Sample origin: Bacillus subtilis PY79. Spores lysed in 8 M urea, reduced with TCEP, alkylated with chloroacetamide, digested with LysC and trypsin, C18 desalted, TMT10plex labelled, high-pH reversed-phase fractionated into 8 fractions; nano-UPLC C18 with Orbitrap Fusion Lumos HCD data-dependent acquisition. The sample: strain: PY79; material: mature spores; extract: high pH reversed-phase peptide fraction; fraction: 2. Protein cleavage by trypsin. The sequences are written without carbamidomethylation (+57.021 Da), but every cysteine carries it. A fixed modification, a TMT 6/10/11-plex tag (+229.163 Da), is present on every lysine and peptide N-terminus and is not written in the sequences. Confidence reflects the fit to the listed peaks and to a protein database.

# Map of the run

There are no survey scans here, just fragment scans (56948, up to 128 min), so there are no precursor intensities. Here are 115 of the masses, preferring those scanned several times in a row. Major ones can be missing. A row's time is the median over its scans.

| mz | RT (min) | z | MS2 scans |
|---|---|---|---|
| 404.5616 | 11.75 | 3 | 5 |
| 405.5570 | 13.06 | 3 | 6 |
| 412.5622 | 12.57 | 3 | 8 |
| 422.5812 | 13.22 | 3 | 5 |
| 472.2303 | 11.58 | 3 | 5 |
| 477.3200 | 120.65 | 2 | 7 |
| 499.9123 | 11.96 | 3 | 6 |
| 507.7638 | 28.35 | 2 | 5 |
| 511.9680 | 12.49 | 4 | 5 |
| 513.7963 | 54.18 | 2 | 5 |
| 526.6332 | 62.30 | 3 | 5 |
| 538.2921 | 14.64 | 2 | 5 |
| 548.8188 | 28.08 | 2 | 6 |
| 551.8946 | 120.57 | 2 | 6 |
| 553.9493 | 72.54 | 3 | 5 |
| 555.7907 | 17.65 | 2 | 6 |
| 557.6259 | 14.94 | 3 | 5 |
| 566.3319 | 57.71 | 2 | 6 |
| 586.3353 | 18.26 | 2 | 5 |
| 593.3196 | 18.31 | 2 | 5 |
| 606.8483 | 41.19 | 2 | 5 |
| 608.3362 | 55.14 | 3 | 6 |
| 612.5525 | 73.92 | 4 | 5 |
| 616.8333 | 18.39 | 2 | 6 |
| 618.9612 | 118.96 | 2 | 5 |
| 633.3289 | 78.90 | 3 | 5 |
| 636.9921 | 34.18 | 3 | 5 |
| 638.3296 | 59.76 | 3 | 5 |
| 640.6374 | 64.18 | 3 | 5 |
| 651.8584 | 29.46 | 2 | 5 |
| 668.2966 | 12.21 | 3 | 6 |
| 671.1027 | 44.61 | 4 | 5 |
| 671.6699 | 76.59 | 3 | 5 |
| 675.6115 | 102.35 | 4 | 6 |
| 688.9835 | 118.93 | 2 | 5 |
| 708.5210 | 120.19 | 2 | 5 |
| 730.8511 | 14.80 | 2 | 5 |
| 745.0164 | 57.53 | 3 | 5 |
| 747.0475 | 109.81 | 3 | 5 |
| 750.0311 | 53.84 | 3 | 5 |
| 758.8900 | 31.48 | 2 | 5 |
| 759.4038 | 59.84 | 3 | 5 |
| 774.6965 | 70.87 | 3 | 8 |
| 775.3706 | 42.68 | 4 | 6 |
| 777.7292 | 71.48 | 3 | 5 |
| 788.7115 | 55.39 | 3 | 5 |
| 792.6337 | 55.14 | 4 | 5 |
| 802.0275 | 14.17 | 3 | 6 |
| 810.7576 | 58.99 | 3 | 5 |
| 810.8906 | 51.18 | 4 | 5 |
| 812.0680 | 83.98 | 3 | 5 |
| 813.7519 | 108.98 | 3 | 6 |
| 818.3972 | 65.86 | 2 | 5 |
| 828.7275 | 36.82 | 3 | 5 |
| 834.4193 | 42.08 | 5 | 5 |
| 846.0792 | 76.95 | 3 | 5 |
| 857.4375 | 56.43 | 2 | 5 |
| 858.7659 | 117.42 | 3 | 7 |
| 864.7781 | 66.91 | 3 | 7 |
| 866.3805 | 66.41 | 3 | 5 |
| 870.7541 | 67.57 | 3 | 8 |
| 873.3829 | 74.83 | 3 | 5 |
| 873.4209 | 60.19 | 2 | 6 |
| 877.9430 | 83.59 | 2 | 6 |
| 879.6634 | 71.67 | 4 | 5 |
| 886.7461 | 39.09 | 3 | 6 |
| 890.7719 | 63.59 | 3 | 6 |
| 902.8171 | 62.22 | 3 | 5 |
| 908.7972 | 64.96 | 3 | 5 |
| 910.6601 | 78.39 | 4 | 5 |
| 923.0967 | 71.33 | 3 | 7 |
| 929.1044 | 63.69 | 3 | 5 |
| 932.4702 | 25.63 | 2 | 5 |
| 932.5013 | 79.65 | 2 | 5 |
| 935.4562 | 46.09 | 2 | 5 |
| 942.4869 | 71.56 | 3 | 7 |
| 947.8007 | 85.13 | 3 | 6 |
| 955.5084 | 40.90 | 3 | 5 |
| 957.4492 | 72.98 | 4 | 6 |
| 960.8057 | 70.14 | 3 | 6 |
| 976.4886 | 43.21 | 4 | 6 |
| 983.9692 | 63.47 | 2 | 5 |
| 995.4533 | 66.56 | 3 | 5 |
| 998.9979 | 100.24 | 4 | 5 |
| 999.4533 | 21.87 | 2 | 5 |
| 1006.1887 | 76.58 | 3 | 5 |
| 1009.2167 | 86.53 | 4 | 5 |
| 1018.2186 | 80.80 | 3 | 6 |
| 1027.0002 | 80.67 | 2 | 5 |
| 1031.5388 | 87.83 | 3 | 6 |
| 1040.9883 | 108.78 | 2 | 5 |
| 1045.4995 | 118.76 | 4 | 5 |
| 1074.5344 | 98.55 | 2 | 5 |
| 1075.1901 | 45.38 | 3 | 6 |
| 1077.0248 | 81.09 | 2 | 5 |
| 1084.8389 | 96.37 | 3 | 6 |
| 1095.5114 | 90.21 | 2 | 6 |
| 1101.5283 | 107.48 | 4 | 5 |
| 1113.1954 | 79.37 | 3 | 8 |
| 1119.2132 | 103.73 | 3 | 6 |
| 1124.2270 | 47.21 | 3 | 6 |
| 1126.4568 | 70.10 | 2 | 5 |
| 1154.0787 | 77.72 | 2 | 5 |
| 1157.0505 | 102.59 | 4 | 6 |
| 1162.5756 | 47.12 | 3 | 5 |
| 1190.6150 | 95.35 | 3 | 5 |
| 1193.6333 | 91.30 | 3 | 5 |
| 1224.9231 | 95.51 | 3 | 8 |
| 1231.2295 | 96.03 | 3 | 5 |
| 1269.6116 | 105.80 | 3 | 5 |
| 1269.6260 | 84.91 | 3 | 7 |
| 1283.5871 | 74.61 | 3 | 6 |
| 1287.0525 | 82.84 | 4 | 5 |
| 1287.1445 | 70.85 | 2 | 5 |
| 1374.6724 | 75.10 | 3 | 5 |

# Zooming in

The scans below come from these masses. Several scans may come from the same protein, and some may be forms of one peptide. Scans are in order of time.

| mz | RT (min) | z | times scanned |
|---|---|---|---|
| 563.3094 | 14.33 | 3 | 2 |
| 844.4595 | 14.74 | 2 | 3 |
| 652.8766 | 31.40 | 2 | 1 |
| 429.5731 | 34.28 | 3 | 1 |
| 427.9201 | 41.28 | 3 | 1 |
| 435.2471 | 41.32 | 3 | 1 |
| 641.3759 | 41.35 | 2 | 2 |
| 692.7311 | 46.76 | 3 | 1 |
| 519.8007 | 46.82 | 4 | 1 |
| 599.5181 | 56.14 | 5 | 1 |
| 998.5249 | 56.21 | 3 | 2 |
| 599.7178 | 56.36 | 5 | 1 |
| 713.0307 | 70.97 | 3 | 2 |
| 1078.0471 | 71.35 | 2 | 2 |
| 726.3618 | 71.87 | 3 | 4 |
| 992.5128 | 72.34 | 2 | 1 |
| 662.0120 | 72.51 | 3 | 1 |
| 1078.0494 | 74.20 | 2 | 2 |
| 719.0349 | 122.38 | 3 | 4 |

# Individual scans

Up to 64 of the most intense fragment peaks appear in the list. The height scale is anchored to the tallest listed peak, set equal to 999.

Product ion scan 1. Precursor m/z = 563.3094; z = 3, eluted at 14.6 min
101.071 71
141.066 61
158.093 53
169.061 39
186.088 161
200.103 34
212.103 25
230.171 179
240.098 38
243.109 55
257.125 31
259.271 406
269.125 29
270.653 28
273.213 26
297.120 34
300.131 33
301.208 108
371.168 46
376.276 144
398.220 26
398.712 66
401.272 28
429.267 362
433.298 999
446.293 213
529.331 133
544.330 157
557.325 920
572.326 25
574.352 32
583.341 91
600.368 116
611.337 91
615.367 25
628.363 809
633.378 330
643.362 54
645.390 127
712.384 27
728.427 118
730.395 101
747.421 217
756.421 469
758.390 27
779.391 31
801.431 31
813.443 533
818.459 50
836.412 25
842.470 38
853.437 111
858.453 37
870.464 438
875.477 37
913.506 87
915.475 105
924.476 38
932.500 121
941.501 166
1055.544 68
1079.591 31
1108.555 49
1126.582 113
Possible peptides:
- AQQAQGGANAEGK | 0.99
Source protein: Chaperone protein DnaK (dnaK, P17820)
Fragment matches:
101.071 immonium Q
158.093 int QG-CO
186.088 int QG
200.103 int QA
230.171 whole tag
243.109 int QGG
257.125 int QQ
273.213 a1+
300.131 int GGAN
301.208 b1+
376.276 y1+
401.272 a2+
429.267 b2+
433.298 y2+
529.331 a3+
544.330 y3-H2O+
557.325 b3+
600.368 a4+
611.337 b4-NH3+
615.367 y4-H2O+
628.363 b4+
633.378 y4+
728.427 a5+
730.395 y5-NH3+
747.421 y5+
756.421 b5+
801.431 y6-NH3+
813.443 b6+
818.459 y6+
842.470 a7+
853.437 b7-NH3+
858.453 y7-NH3+
870.464 b7+
875.477 y7+
913.506 a8+
915.475 y8-NH3+
924.476 b8-NH3+
932.500 y8+
941.501 b8+
1055.544 b9+
1126.582 b10+

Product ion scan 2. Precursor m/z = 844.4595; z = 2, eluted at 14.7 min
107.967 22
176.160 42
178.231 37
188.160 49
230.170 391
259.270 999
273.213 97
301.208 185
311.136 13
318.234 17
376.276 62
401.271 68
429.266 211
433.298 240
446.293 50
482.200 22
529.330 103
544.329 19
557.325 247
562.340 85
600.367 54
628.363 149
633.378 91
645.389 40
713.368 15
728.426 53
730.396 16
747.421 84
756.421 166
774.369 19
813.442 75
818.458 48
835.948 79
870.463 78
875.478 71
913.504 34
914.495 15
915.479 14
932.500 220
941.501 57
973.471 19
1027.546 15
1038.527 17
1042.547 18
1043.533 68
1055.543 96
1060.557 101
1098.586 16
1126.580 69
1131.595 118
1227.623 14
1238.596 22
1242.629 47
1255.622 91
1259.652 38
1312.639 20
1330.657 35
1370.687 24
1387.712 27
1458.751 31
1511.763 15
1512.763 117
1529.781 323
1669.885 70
Same neutral mass as scan 1, in a different charge state and at about the same time. Recurring here: scan 1's b10+, y1+, y2+, y4+, y5+, y6+, y7+ and y8+.
Possible peptides:
- AQQAQGGANAEGK | 0.99
Source protein: Chaperone protein DnaK (dnaK, P17820)
Fragment matches:
230.170 whole tag
273.213 a1+
301.208 b1+
376.276 y1+
401.271 a2+
429.266 b2+
433.298 y2+
529.330 a3+
544.329 y3-H2O+
557.325 b3+
562.340 y3+
600.367 a4+
628.363 b4+
633.378 y4+
728.426 a5+
730.396 y5-NH3+
747.421 y5+
756.421 b5+
813.442 b6+
818.458 y6+
835.948 precursor-NH3++
870.463 b7+
875.478 y7+
913.504 a8+
914.495 y8-H2O+
915.479 y8-NH3+
932.500 y8+
941.501 b8+
1027.546 a9+
1042.547 y9-H2O+
1043.533 y9-NH3+
1055.543 b9+
1060.557 y9+
1098.586 a10+
1126.580 b10+
1131.595 y10+
1227.623 a11+
1238.596 b11-NH3+
1242.629 y11-NH3+
1255.622 b11+
1259.652 y11+
1312.639 b12+
1370.687 y12-NH3+
1387.712 y12+

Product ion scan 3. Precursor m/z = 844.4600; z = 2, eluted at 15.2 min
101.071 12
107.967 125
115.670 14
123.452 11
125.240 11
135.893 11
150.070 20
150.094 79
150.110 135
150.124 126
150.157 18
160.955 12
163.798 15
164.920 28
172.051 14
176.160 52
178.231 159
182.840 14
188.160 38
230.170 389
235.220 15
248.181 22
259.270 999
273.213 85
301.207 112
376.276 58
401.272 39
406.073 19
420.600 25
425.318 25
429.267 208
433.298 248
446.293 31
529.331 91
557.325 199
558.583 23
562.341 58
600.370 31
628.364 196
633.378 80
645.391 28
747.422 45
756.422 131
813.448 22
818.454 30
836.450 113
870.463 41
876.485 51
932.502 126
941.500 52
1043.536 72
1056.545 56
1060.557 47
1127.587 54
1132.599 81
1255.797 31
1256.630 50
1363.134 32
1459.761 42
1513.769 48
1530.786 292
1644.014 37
Same neutral mass as scan 1, in a different charge state. The peaks in common include scan 1's b7+, b8+, y1+, y2+, y4+, y5+, y6+ and y8+.
Possible peptides:
- AQQAQGGANAEGK | 0.99
Source protein: Chaperone protein DnaK (dnaK, P17820)
Fragment matches:
101.071 immonium Q
230.170 whole tag
273.213 a1+
301.207 b1+
376.276 y1+
401.272 a2+
429.267 b2+
433.298 y2+
529.331 a3+
557.325 b3+
562.341 y3+
600.370 a4+
628.364 b4+
633.378 y4+
747.422 y5+
756.422 b5+
813.448 b6+
818.454 y6+
870.463 b7+
932.502 y8+
941.500 b8+
1043.536 y9-NH3+
1060.557 y9+

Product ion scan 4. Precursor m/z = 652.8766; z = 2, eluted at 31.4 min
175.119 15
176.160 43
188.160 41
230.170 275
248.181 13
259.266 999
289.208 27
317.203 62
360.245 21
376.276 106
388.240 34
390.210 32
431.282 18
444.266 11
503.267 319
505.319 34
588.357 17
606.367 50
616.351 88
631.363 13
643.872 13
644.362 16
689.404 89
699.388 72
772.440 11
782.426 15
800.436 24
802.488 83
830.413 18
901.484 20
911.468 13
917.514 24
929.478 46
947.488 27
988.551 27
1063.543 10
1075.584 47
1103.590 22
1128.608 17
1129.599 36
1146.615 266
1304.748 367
Possible peptides:
- VDEEQVK | 0.60
- other | 0.40
Source protein: Chaperone protein DnaK (dnaK, P17820), if the peptide is right
Fragment matches:
230.170 whole tag
376.276 y1+
444.266 b2+
643.872 precursor-H2O++
644.362 precursor-NH3++
830.413 b5+
901.484 a6+
911.468 b6-H2O+
929.478 b6+
1304.748 precursor+

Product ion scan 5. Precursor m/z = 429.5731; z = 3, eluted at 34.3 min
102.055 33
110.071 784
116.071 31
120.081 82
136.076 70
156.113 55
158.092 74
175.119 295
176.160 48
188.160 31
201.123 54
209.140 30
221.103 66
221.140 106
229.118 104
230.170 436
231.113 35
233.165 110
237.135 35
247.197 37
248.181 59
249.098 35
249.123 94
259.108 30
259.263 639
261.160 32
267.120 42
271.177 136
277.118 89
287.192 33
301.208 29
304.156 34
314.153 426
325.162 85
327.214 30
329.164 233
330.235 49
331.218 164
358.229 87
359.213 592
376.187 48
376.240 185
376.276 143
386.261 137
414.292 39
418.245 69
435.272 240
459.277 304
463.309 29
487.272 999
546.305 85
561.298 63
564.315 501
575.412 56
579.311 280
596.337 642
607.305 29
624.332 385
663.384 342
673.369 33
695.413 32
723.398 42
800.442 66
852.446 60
Possible peptides:
- EQHVEFIR | 0.99
Source protein: Sensor histidine kinase WalK (walK, Q45614)
Fragment matches:
102.055 immonium E
110.071 immonium H
120.081 immonium F
158.092 y1-NH3+
175.119 y1+
201.123 int VE-CO
209.140 int HV-CO
229.118 int VE
230.170 whole tag
233.165 int FI-CO
237.135 int HV
249.123 int EF-CO
259.108 int EF-H2O
261.160 int FI
271.177 y2-NH3+
277.118 int EF
304.156 b3-NH3++
331.218 a1+
359.213 b1+
376.187 int VEF
418.245 y3-NH3+
435.272 y3+
459.277 a2+
487.272 b2+
546.305 y4-H2O+
564.315 y4+
596.337 a3+
607.305 b3-NH3+
624.332 b3+
663.384 y5+
723.398 b4+
800.442 y6+
852.446 b5+

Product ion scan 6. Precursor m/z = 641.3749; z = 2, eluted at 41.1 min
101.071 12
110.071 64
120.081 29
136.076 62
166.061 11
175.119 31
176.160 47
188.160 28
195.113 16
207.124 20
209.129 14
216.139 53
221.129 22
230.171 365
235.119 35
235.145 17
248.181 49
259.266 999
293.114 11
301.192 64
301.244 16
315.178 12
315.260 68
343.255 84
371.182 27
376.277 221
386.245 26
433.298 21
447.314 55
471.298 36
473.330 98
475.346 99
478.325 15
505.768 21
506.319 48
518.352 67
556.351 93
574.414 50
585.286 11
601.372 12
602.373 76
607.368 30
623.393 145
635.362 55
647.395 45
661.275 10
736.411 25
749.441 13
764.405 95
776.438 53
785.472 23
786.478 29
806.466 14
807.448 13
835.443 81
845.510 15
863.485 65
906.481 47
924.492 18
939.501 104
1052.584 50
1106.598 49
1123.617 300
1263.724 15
Possible peptides:
- LYEEAAK | 0.99
Source protein: Chaperone protein DnaK (dnaK, P17820)
Fragment matches:
136.076 immonium Y
230.171 whole tag
315.260 a1+
343.255 b1+
376.277 y1+
447.314 y2+
478.325 a2+
506.319 b2+
518.352 y3+
607.368 a3+
635.362 b3+
647.395 y4+
736.411 a4+
764.405 b4+
776.438 y5+
807.448 a5+
835.443 b5+
906.481 b6+
939.501 y6+

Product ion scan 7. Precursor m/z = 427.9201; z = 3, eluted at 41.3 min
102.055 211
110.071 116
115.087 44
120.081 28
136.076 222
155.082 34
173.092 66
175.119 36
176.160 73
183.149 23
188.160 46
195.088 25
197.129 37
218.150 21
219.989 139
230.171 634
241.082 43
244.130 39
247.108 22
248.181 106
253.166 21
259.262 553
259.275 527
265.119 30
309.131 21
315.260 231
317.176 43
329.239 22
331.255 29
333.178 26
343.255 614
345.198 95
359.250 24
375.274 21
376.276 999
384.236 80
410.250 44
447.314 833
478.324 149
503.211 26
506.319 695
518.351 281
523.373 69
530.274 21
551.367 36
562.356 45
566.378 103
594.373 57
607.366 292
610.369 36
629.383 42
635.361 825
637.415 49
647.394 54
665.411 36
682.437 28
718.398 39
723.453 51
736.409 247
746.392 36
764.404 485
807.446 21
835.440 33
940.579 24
Same neutral mass as scan 6, in a different charge state and at about the same time. Recurring here: that scan's b2+, b3+, b4+, b5+, y1+, y2+, y3+ and y4+.
Possible peptides:
- LYEEAAK | 0.99
Source protein: Chaperone protein DnaK (dnaK, P17820)
Fragment matches:
102.055 immonium E
136.076 immonium Y
230.171 whole tag
315.260 a1+
343.255 b1+
359.250 y1-NH3+
376.276 y1+
447.314 y2+
478.324 a2+
506.319 b2+
518.351 y3+
607.366 a3+
629.383 y4-H2O+
635.361 b3+
647.394 y4+
736.409 a4+
746.392 b4-H2O+
764.404 b4+
807.446 a5+
835.440 b5+

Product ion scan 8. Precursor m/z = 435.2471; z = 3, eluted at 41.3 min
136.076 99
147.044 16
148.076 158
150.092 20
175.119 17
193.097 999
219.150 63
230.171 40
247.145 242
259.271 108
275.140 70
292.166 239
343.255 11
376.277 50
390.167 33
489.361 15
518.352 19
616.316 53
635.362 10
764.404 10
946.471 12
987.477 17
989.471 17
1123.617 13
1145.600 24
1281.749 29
Possible peptides:
- LYEEAAK, carrying a sodium ion in place of a proton (+21.982 Da) at an undetermined site | 0.40
- other | 0.60
Source protein: Chaperone protein DnaK (dnaK, P17820), if the peptide is right
Fragment matches:
136.076 immonium Y
230.171 whole tag
343.255 b1+
376.277 y1+
518.352 y3+
635.362 b3+

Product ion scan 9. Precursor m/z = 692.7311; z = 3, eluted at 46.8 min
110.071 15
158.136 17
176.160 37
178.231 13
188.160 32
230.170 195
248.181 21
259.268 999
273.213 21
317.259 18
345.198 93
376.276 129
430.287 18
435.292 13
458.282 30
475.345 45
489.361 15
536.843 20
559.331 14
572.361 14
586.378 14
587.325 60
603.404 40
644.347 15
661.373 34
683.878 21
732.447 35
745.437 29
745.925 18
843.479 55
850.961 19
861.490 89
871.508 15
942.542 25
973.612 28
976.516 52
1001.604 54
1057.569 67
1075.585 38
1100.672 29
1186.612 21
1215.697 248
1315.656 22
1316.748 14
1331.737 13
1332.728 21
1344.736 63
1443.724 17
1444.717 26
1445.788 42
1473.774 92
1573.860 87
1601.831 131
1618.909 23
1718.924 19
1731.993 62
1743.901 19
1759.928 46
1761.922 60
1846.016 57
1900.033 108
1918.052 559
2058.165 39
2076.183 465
Possible peptides:
- DLEGKVDEEQVK | 0.99
Source protein: Chaperone protein DnaK (dnaK, P17820)
Fragment matches:
230.170 whole tag
345.198 b1+
376.276 y1+
430.287 a2+
458.282 b2+
475.345 y2+
559.331 a3+
572.361 int KVD
586.378 y3-NH3+
587.325 b3+
603.404 y3+
644.347 b4+
732.447 y4+
745.437 y9++
843.479 y5-H2O+
850.961 b11++
861.490 y5+
973.612 a5+
976.516 y6+
1001.604 b5+
1057.569 y7-H2O+
1075.585 y7+
1100.672 b6+
1215.697 b7+
1316.748 a8+
1344.736 b8+
1445.788 a9+
1473.774 b9+
1573.860 a10+
1601.831 b10+
1618.909 y10+
1731.993 y11+
2076.183 precursor+

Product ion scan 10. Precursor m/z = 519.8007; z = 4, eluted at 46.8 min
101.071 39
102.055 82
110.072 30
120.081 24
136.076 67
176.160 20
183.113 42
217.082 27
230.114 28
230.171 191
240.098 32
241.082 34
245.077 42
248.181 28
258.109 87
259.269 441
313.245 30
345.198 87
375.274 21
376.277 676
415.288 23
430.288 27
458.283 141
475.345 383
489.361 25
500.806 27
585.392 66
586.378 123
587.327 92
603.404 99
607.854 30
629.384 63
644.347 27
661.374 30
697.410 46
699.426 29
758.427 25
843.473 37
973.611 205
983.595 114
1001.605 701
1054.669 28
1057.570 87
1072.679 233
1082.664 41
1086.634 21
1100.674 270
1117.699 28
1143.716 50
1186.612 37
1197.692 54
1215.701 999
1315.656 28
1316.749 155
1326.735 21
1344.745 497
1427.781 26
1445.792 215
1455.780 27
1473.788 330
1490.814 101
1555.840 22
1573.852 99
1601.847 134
The same neutral mass as scan 9, at another charge and at about the same time. Recurring here: that scan's b6+, b7+, b8+, b9+, b10+, y1+, y2+ and y3+.
Possible peptides:
- DLEGKVDEEQVK | 0.99
Source protein: Chaperone protein DnaK (dnaK, P17820)
Fragment matches:
101.071 immonium Q
102.055 immonium E
217.082 int DE-CO
230.114 int EQ-CO
230.171 whole tag
240.098 int EQ-H2O
245.077 int DE
258.109 int EQ
345.198 b1+
376.277 y1+
415.288 int GK
430.288 a2+
458.283 b2+
475.345 y2+
585.392 y3-H2O+
586.378 y3-NH3+
587.327 b3+
603.404 y3+
629.384 int GKVD
644.347 b4+
843.473 y5-H2O+
973.611 a5+
983.595 b5-H2O+
1001.605 b5+
1057.570 y7-H2O+
1072.679 a6+
1082.664 b6-H2O+
1100.674 b6+
1197.692 b7-H2O+
1215.701 b7+
1316.749 a8+
1326.735 b8-H2O+
1344.745 b8+
1445.792 a9+
1455.780 b9-H2O+
1473.788 b9+
1573.852 a10+
1601.847 b10+

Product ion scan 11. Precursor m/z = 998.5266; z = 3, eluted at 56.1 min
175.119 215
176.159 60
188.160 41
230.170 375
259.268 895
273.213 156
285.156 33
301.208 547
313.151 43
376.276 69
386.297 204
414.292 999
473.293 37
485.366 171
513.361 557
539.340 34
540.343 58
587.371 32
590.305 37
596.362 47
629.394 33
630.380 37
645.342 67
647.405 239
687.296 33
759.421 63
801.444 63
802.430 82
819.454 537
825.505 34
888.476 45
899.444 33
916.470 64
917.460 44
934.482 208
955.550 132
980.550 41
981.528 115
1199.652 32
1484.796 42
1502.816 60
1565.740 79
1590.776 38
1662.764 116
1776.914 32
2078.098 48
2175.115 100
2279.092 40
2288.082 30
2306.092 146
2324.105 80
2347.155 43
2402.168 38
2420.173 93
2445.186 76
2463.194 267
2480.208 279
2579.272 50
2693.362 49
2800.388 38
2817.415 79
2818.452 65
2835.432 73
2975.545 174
Possible peptides:
- ALVPSGASTGEYEAVELRDGDKDR | 0.90
Source protein: Enolase (eno, P37869)
Fragment matches:
175.119 y1+
230.170 whole tag
273.213 a1+
301.208 b1+
313.151 int PSGA
386.297 a2+
414.292 b2+
473.293 int DK
485.366 a3+
513.361 b3+
629.394 y3-H2O+
630.380 y3-NH3+
645.342 int DGDK
647.405 y3+
801.444 y5-H2O+
802.430 y5-NH3+
819.454 y5+
825.505 b7+
916.470 y6-H2O+
917.460 y6-NH3+
934.482 y6+
1199.652 b11+
1484.796 y11-H2O+
1502.816 y11+
1776.914 y13-H2O+
2175.115 b19+
2347.155 b21+
2463.194 y21-H2O+
2693.362 y23+

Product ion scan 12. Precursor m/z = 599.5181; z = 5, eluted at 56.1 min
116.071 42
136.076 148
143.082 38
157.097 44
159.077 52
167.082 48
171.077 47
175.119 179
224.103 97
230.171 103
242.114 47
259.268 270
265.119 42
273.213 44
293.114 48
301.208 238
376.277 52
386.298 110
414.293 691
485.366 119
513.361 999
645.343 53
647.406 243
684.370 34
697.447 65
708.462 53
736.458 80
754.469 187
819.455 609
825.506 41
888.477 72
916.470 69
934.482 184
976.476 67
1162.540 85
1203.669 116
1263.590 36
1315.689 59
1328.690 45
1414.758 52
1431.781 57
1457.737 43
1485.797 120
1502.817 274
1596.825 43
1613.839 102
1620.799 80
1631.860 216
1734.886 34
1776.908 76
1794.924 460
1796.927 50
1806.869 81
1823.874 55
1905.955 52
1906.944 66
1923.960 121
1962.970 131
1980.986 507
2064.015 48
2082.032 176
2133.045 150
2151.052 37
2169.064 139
Same neutral mass as scan 11, at another charge and at about the same time. Recurring here: that scan's b2+, b3+, b7+, y1+, y3+, y5+, y6+ and y11+.
Possible peptides:
- ALVPSGASTGEYEAVELRDGDKDR | 0.99
Source protein: Enolase (eno, P37869)
Fragment matches:
136.076 immonium Y
159.077 int AS
175.119 y1+
224.103 int PSG-H2O
230.171 whole tag
242.114 int PSG
265.119 int EY-CO
273.213 a1+
293.114 int EY
301.208 b1+
386.298 a2+
414.293 b2+
485.366 a3+
513.361 b3+
645.343 int DGDK
647.406 y3+
697.447 b5+
736.458 b6-H2O+
754.469 b6+
819.455 y5+
825.506 b7+
916.470 y6-H2O+
934.482 y6+
1203.669 y8+
1315.689 y9-NH3+
1414.758 y10-NH3+
1431.781 y10+
1485.797 y11-NH3+
1502.817 y11+
1613.839 y12-H2O+
1631.860 y12+
1776.908 y13-H2O+
1794.924 y13+
1905.955 y14-H2O+
1906.944 y14-NH3+
1923.960 y14+
1962.970 y15-H2O+
1980.986 y15+
2064.015 y16-H2O+
2082.032 y16+
2151.052 y17-H2O+
2169.064 y17+

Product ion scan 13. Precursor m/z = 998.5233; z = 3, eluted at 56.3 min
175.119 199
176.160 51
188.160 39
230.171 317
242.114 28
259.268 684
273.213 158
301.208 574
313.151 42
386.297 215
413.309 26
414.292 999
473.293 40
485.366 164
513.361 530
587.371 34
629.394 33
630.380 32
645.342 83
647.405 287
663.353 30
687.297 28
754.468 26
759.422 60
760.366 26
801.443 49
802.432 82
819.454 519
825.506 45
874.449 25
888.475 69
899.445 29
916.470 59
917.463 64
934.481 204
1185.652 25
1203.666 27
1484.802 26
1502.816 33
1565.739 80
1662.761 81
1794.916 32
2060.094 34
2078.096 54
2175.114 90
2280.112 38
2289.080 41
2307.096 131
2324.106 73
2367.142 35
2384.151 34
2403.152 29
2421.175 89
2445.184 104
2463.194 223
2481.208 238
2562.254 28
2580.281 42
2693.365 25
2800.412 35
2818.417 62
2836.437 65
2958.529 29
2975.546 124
The same neutral mass as scan 12, in a different charge state and at about the same time. Recurring here: that scan's b7+, y1+, y3+, y5+, y6+, y8+, y11+ and y13+.
Possible peptides:
- ALVPSGASTGEYEAVELRDGDKDR | 0.99
Source protein: Enolase (eno, P37869)
Fragment matches:
175.119 y1+
230.171 whole tag
242.114 int PSG
273.213 a1+
301.208 b1+
313.151 int PSGA
386.297 a2+
414.292 b2+
473.293 int DK
485.366 a3+
513.361 b3+
629.394 y3-H2O+
630.380 y3-NH3+
645.342 int DGDK
647.405 y3+
754.468 b6+
801.443 y5-H2O+
802.432 y5-NH3+
819.454 y5+
825.506 b7+
916.470 y6-H2O+
917.463 y6-NH3+
934.481 y6+
1185.652 y8-H2O+
1203.666 y8+
1484.802 y11-H2O+
1502.816 y11+
1794.916 y13+
2060.094 b18+
2175.114 b19+
2280.112 y19-NH3+
2367.142 y20-NH3+
2384.151 y20+
2463.194 y21-H2O+
2481.208 y21+
2562.254 y22-H2O+
2580.281 y22+
2693.365 y23+

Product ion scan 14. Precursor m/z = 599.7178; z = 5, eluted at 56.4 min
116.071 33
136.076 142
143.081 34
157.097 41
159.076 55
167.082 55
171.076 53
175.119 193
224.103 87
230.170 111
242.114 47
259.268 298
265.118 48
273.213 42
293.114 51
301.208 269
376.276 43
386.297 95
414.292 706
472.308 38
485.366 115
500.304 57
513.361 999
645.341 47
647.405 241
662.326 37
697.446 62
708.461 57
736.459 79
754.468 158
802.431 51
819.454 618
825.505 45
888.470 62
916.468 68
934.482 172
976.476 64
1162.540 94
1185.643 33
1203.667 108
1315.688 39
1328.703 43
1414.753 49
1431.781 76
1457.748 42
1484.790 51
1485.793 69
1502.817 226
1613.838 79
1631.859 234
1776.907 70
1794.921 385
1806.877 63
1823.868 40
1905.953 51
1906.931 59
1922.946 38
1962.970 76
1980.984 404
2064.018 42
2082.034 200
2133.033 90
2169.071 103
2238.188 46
Possible peptides:
- ALVPSGASTGEYEAVELRDGDKDR with an M+1 precursor | 0.99
Source protein: Enolase (eno, P37869)
Fragment matches:
136.076 immonium Y
159.076 int AS
175.119 y1+
224.103 int PSG-H2O
230.170 whole tag
242.114 int PSG
265.118 int EY-CO
273.213 a1+
293.114 int EY
301.208 b1+
386.297 a2+
414.292 b2+
485.366 a3+
513.361 b3+
645.341 int DGDK
647.405 y3+
697.446 b5+
736.459 b6-H2O+
754.468 b6+
802.431 y5-NH3+
819.454 y5+
825.505 b7+
916.468 y6-H2O+
934.482 y6+
1203.667 y8+
1315.688 y9-NH3+
1414.753 y10-NH3+
1431.781 y10+
1485.793 y11-NH3+
1502.817 y11+
1613.838 y12-H2O+
1631.859 y12+
1776.907 y13-H2O+
1794.921 y13+
1905.953 y14-H2O+
1906.931 y14-NH3+
1962.970 y15-H2O+
1980.984 y15+
2064.018 y16-H2O+
2082.034 y16+
2169.071 y17+

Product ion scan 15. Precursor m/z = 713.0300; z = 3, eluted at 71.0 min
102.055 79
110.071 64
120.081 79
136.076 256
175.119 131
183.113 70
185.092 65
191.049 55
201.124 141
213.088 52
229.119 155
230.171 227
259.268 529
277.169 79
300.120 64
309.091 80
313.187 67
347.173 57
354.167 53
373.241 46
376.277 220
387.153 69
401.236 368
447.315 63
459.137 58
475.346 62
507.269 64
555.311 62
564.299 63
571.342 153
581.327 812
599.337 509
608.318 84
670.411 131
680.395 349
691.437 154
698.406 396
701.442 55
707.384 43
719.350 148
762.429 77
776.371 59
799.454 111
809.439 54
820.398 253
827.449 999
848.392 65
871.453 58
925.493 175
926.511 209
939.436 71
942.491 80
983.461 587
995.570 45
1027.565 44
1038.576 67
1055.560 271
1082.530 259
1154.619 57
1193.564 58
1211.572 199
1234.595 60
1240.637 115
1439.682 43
Possible peptides:
- GNPTVEVEVYTE(-18.01)TGAFGR | 0.75
- GNPTVEVEVYT(-18.01)ETGAFGR | 0.10
- other | 0.15
Same sequence; the site is what is uncertain.
Source protein: Enolase (eno, P37869)
Fragment matches under the best match:
102.055 immonium E
120.081 immonium F
136.076 immonium Y
175.119 y1+
183.113 int TV-H2O
185.092 int TE(-18.01)-CO
201.124 int TV
213.088 int TE(-18.01)
229.119 int VE
230.171 whole tag
373.241 a2+
401.236 b2+
507.269 y5+
571.342 a4+
581.327 b4-H2O+
599.337 b4+
608.318 y6+
670.411 a5+
680.395 b5-H2O+
698.406 b5+
719.350 y7+
799.454 a6+
809.439 b6-H2O+
820.398 y8+
827.449 b6+
926.511 b7+
983.461 y9+
1027.565 a8+
1055.560 b8+
1082.530 y10+
1154.619 b9+
1193.564 y11-H2O+
1211.572 y11+
1439.682 y13+

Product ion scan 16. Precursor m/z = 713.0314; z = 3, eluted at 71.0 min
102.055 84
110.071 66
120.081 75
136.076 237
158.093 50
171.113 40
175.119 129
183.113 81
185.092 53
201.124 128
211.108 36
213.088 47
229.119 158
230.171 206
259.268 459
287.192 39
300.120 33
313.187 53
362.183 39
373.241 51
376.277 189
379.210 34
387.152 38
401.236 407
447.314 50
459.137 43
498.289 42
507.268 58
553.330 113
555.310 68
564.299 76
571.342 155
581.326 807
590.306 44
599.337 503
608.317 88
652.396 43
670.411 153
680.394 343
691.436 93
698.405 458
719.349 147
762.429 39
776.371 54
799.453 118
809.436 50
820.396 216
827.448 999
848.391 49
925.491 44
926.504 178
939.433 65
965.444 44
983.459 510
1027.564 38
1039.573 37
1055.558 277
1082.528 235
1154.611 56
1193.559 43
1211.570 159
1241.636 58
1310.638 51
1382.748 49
Possible peptides:
- GNPTVEVEVYTE(-18.01)TGAFGR | 0.70
- GNPTVEVEVYTET(-18.01)GAFGR | 0.10
- GNPTVEVEVYT(-18.01)ETGAFGR | 0.10
Same sequence; the site is what is uncertain.
Source protein: Enolase (eno, P37869)
Fragment matches under the best match:
102.055 immonium E
120.081 immonium F
136.076 immonium Y
158.093 y1-NH3+
175.119 y1+
183.113 int TV-H2O
185.092 int TE(-18.01)-CO
201.124 int TV
211.108 int VE-H2O
213.088 int TE(-18.01)
229.119 int VE
230.171 whole tag
287.192 b1+
362.183 y3-NH3+
373.241 a2+
379.210 y3+
401.236 b2+
498.289 b3+
507.268 y5+
571.342 a4+
581.326 b4-H2O+
590.306 y6-H2O+
599.337 b4+
608.317 y6+
670.411 a5+
680.394 b5-H2O+
698.405 b5+
719.349 y7+
799.453 a6+
809.436 b6-H2O+
820.396 y8+
827.448 b6+
965.444 y9-H2O+
983.459 y9+
1027.564 a8+
1055.558 b8+
1082.528 y10+
1193.559 y11-H2O+
1211.570 y11+
1310.638 y12+

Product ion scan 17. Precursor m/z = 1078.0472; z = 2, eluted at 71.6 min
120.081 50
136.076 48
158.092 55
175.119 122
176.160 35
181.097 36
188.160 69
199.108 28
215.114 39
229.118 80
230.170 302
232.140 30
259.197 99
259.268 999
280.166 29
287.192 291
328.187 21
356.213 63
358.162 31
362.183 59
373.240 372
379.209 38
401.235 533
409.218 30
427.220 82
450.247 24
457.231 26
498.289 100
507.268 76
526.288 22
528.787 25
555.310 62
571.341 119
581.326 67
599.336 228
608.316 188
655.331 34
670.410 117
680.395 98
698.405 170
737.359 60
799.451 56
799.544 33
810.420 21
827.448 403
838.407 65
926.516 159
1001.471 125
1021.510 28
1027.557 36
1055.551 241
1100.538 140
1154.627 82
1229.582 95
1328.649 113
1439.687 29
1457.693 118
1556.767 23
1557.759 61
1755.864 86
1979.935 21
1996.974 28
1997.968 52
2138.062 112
Possible peptides:
- GNPTVEVEVYTETGAFGR | 0.99
Source protein: Enolase (eno, P37869)
Fragment matches:
120.081 immonium F
136.076 immonium Y
158.092 y1-NH3+
175.119 y1+
181.097 int PT-H2O
199.108 int PT
215.114 y2-NH3+
229.118 int VE
230.170 whole tag
232.140 y2+
259.197 a1+
287.192 b1+
328.187 int VEV
358.162 int EVE
362.183 y3-NH3+
373.240 a2+
379.209 y3+
401.235 b2+
427.220 int PTVE
450.247 y4+
457.231 int VEVE
498.289 b3+
507.268 y5+
526.288 int PTVEV
571.341 a4+
581.326 b4-H2O+
599.336 b4+
608.316 y6+
655.331 int PTVEVE
670.410 a5+
680.395 b5-H2O+
698.405 b5+
737.359 y7+
799.451 a6+
810.420 b6-NH3+
827.448 b6+
838.407 y8+
926.516 b7+
1001.471 y9+
1027.557 a8+
1055.551 b8+
1100.538 y10+
1154.627 b9+
1229.582 y11+
1328.649 y12+
1439.687 y13-H2O+
1457.693 y13+
1556.767 y14+

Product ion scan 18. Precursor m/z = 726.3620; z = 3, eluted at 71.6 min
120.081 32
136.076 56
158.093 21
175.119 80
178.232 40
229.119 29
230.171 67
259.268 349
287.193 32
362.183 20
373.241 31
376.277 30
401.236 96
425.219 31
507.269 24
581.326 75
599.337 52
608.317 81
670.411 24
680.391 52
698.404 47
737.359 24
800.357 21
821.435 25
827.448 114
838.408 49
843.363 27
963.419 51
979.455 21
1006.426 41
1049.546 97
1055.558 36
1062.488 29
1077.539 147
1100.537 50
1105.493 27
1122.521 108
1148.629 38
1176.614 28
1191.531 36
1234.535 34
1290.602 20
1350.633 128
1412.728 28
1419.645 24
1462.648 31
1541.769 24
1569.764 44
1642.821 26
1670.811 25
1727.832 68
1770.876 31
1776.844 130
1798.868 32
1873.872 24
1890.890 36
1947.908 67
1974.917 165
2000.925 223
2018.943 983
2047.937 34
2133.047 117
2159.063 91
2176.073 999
Against scan 17, the neutral mass is about 21.98 Da heavier. Recurring here: that scan's b5+, b6+, y1+, y5+, y6+, y7+, y8+ and y10+. Moved by the same mass: that scan's b8+ to 1077.539, b9+ to 1176.614, y12+ to 1350.633.
Possible peptides:
- GNPTVEVEVYTETGAFGR + a sodium ion in place of a proton (+21.982 Da) (site open) | 0.90
Source protein: Enolase (eno, P37869)
Fragment matches:
120.081 immonium F
136.076 immonium Y
158.093 y1-NH3+
175.119 y1+
230.171 whole tag
287.193 b1+
362.183 y3-NH3+
373.241 a2+
401.236 b2+
507.269 y5+
581.326 b4-H2O+
599.337 b4+
608.317 y6+
670.411 a5+
680.391 b5-H2O+
698.404 b5+
737.359 y7+
827.448 b6+
838.408 y8+
1049.546 a8+
1077.539 b8+
1100.537 y10+
1176.614 b9+
1234.535 y11-NH3+
1350.633 y12+
1462.648 y13-NH3+
1541.769 a12+
1569.764 b12+
1642.821 a13+
1670.811 b13+
1727.832 b14+
1770.876 a15+
1776.844 y16+
1798.868 b15+
1873.872 y17-NH3+
1890.890 y17+

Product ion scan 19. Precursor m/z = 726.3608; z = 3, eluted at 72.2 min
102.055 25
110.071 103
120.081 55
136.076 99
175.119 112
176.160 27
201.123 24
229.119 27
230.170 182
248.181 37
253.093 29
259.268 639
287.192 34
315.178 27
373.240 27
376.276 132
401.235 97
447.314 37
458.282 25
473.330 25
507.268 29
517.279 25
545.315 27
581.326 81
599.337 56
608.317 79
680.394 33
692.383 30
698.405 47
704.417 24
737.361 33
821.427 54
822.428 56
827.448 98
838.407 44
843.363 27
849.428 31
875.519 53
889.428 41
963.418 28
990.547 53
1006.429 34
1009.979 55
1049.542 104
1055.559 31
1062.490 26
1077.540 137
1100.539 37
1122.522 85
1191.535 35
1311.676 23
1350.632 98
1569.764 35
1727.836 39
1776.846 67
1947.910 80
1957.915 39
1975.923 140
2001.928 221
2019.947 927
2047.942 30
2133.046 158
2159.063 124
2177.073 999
The same precursor as scan 18. The peaks in common include that scan's y1+, y5+, y6+, y7+, y8+, y10+, y12+ and y16+.
Possible peptides:
- GNPTVEVEVYTETGAFGR with a sodium ion in place of a proton (+21.982 Da) (unlocalised) | 0.90
Source protein: Enolase (eno, P37869)
Fragment matches:
102.055 immonium E
120.081 immonium F
136.076 immonium Y
175.119 y1+
230.170 whole tag
287.192 b1+
373.240 a2+
401.235 b2+
507.268 y5+
581.326 b4-H2O+
599.337 b4+
608.317 y6+
680.394 b5-H2O+
698.405 b5+
737.361 y7+
827.448 b6+
838.407 y8+
1049.542 a8+
1077.540 b8+
1100.539 y10+
1350.632 y12+
1569.764 b12+
1727.836 b14+
1776.846 y16+
2177.073 precursor+

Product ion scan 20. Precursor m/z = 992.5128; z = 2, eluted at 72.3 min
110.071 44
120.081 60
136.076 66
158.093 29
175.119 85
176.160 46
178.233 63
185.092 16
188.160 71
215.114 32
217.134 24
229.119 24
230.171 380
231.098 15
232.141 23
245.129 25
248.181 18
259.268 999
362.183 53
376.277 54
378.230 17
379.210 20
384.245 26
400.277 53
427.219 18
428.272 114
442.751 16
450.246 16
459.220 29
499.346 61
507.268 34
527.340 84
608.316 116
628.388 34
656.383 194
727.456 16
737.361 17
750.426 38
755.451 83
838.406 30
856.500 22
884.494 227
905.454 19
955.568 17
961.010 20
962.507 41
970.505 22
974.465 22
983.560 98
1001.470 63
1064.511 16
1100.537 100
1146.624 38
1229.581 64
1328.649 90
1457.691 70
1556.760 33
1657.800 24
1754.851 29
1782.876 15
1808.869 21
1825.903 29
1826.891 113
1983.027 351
Compared with scan 17, this peptide measures about 171.07 Da lighter. Recurring here: that scan's y7+, y8+, y9+, y10+, y11+, y12+, y13+ and y14+. Moved by the same mass: that scan's b4+ to 428.272 (b2+ here), b5+ to 527.340 (b3+ here), b6+ to 656.383 (b4+ here), b7+ to 755.451 (b5+ here), b8+ to 884.494 (b6+ here).
Possible peptides:
- PTVEVEVYTETGAFGR | 0.99
Source protein: Enolase (eno, P37869)
Fragment matches:
120.081 immonium F
136.076 immonium Y
158.093 y1-NH3+
175.119 y1+
215.114 y2-NH3+
229.119 int VE
230.171 whole tag
231.098 int TE
232.141 y2+
362.183 y3-NH3+
379.210 y3+
400.277 a2+
428.272 b2+
450.246 y4+
499.346 a3+
507.268 y5+
527.340 b3+
608.316 y6+
628.388 a4+
656.383 b4+
727.456 a5+
737.361 y7+
755.451 b5+
838.406 y8+
856.500 a6+
884.494 b6+
955.568 a7+
983.560 b7+
1001.470 y9+
1100.537 y10+
1146.624 b8+
1229.581 y11+
1328.649 y12+
1457.691 y13+
1556.760 y14+
1657.800 y15+

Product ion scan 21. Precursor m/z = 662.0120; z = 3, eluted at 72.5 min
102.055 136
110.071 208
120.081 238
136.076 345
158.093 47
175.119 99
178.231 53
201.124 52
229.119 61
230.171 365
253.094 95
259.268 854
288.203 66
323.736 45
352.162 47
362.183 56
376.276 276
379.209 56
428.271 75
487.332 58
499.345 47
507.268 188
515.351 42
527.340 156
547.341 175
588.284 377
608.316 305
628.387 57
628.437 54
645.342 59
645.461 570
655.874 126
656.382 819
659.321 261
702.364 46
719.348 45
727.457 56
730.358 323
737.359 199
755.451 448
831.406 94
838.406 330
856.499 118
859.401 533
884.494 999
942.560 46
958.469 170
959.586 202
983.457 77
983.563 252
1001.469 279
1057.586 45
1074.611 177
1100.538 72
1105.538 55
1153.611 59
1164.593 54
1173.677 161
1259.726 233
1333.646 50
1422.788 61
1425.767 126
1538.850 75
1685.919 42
Same neutral mass as scan 20, in a different charge state and at about the same time. Recurring here: scan 20's y1+, y3+, y5+, y6+, y7+, y8+, y9+ and y10+.
Possible peptides:
- PTVEVEVYTETGAFGR | 0.99
Source protein: Enolase (eno, P37869)
Fragment matches:
102.055 immonium E
120.081 immonium F
136.076 immonium Y
158.093 y1-NH3+
175.119 y1+
201.124 int TV
229.119 int VE
230.171 whole tag
362.183 y3-NH3+
379.209 y3+
428.271 b2+
499.345 a3+
507.268 y5+
527.340 b3+
608.316 y6+
628.387 a4+
656.382 b4+
719.348 y7-H2O+
727.457 a5+
737.359 y7+
755.451 b5+
838.406 y8+
856.499 a6+
884.494 b6+
983.457 y9-H2O+
983.563 b7+
1001.469 y9+
1100.538 y10+

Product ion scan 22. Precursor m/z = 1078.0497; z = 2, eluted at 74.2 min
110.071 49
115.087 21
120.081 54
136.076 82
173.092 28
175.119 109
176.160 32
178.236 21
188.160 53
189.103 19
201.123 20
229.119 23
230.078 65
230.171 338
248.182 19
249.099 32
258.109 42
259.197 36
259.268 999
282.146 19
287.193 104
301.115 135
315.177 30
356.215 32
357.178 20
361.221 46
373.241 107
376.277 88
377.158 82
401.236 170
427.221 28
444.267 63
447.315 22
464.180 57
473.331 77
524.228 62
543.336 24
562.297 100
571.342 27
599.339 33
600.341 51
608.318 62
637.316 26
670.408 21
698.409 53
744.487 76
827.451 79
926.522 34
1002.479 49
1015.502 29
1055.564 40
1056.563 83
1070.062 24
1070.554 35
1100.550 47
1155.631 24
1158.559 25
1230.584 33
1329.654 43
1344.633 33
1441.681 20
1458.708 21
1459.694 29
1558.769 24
Same precursor as scan 17, but 3 min later. Recurring here: scan 17's b4+, b5+, b6+, b7+, b8+, y1+, y6+ and y10+.
Possible peptides:
- GNPTVEVEVYTETGAFGR | 0.99
Source protein: Enolase (eno, P37869)
Fragment matches:
120.081 immonium F
136.076 immonium Y
175.119 y1+
230.171 whole tag
259.197 a1+
287.193 b1+
373.241 a2+
401.236 b2+
427.221 int PTVE
571.342 a4+
599.339 b4+
608.318 y6+
670.408 a5+
698.409 b5+
827.451 b6+
926.522 b7+
1055.564 b8+
1100.550 y10+

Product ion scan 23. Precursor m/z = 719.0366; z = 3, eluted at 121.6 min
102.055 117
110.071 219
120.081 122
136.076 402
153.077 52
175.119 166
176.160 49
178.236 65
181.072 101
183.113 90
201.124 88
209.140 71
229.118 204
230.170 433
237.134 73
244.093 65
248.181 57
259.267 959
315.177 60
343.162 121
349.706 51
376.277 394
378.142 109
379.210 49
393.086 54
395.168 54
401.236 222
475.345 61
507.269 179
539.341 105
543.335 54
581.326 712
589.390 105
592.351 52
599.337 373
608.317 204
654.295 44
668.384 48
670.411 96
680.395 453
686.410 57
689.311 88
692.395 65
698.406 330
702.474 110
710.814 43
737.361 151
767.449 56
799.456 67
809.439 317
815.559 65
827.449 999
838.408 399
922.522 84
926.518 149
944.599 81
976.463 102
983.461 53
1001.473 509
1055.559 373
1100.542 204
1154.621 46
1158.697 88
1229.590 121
The same neutral mass as scan 22, in a different charge state, but 47 min later. Shared peaks include that scan's b4+, b5+, b6+, b7+, b8+, y1+, y6+ and y10+.
Possible peptides:
- GNPTVEVEVYTETGAFGR | 0.99
Source protein: Enolase (eno, P37869)
Fragment matches:
102.055 immonium E
120.081 immonium F
136.076 immonium Y
175.119 y1+
183.113 int TV-H2O
201.124 int TV
229.118 int VE
230.170 whole tag
379.210 y3+
401.236 b2+
507.269 y5+
581.326 b4-H2O+
599.337 b4+
608.317 y6+
670.411 a5+
680.395 b5-H2O+
698.406 b5+
737.361 y7+
799.456 a6+
809.439 b6-H2O+
827.449 b6+
838.408 y8+
926.518 b7+
983.461 y9-H2O+
1001.473 y9+
1055.559 b8+
1100.542 y10+
1154.621 b9+
1229.590 y11+

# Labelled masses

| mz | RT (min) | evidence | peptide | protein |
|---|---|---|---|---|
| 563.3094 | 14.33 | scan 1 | AQQAQGGANAEGK | dnaK |
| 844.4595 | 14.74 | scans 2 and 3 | AQQAQGGANAEGK | dnaK |
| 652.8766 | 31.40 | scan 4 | VDEEQVK (uncertain) | dnaK, if the peptide is right |
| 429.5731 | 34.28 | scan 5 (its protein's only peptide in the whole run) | EQHVEFIR | walK (rests on one peptide) |
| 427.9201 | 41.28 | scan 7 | LYEEAAK | dnaK |
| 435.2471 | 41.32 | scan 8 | LYEEAAK + a sodium ion in place of a proton (+21.982 Da) (site open) (only a guess) | dnaK, if the peptide is right |
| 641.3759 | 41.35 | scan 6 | LYEEAAK | dnaK |
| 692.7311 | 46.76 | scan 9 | DLEGKVDEEQVK | dnaK |
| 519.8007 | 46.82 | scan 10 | DLEGKVDEEQVK | dnaK |
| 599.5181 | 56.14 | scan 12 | ALVPSGASTGEYEAVELRDGDKDR | eno |
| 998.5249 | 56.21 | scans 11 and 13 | ALVPSGASTGEYEAVELRDGDKDR | eno |
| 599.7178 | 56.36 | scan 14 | ALVPSGASTGEYEAVELRDGDKDR with an M+1 precursor | eno |
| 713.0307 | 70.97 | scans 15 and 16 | GNPTVEVEVYTE(-18.01)TGAFGR (site uncertain) | eno |
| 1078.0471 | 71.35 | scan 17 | GNPTVEVEVYTETGAFGR | eno |
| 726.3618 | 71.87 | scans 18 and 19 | GNPTVEVEVYTETGAFGR and a sodium ion in place of a proton (+21.982 Da), position not fixed by the fragments | eno |
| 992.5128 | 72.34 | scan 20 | PTVEVEVYTETGAFGR | eno |
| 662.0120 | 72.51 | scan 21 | PTVEVEVYTETGAFGR | eno |
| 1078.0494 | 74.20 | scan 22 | GNPTVEVEVYTETGAFGR | eno |
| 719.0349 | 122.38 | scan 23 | GNPTVEVEVYTETGAFGR | eno |

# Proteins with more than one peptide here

- Scans 1, 2, 3, 6, 7, 9 and 10: 3 peptides of Chaperone protein DnaK (dnaK, P17820). These scans cover residues 522-533 and 572-591 of its 611 residues. Scans 4 and 8 may belong here too.
- Scans 11, 12, 13, 14, 15, 16, 17, 18, 19, 20, 21, 22 and 23: 3 peptides of Enolase (eno, P37869). These scans cover residues 17-58 of its 430 residues.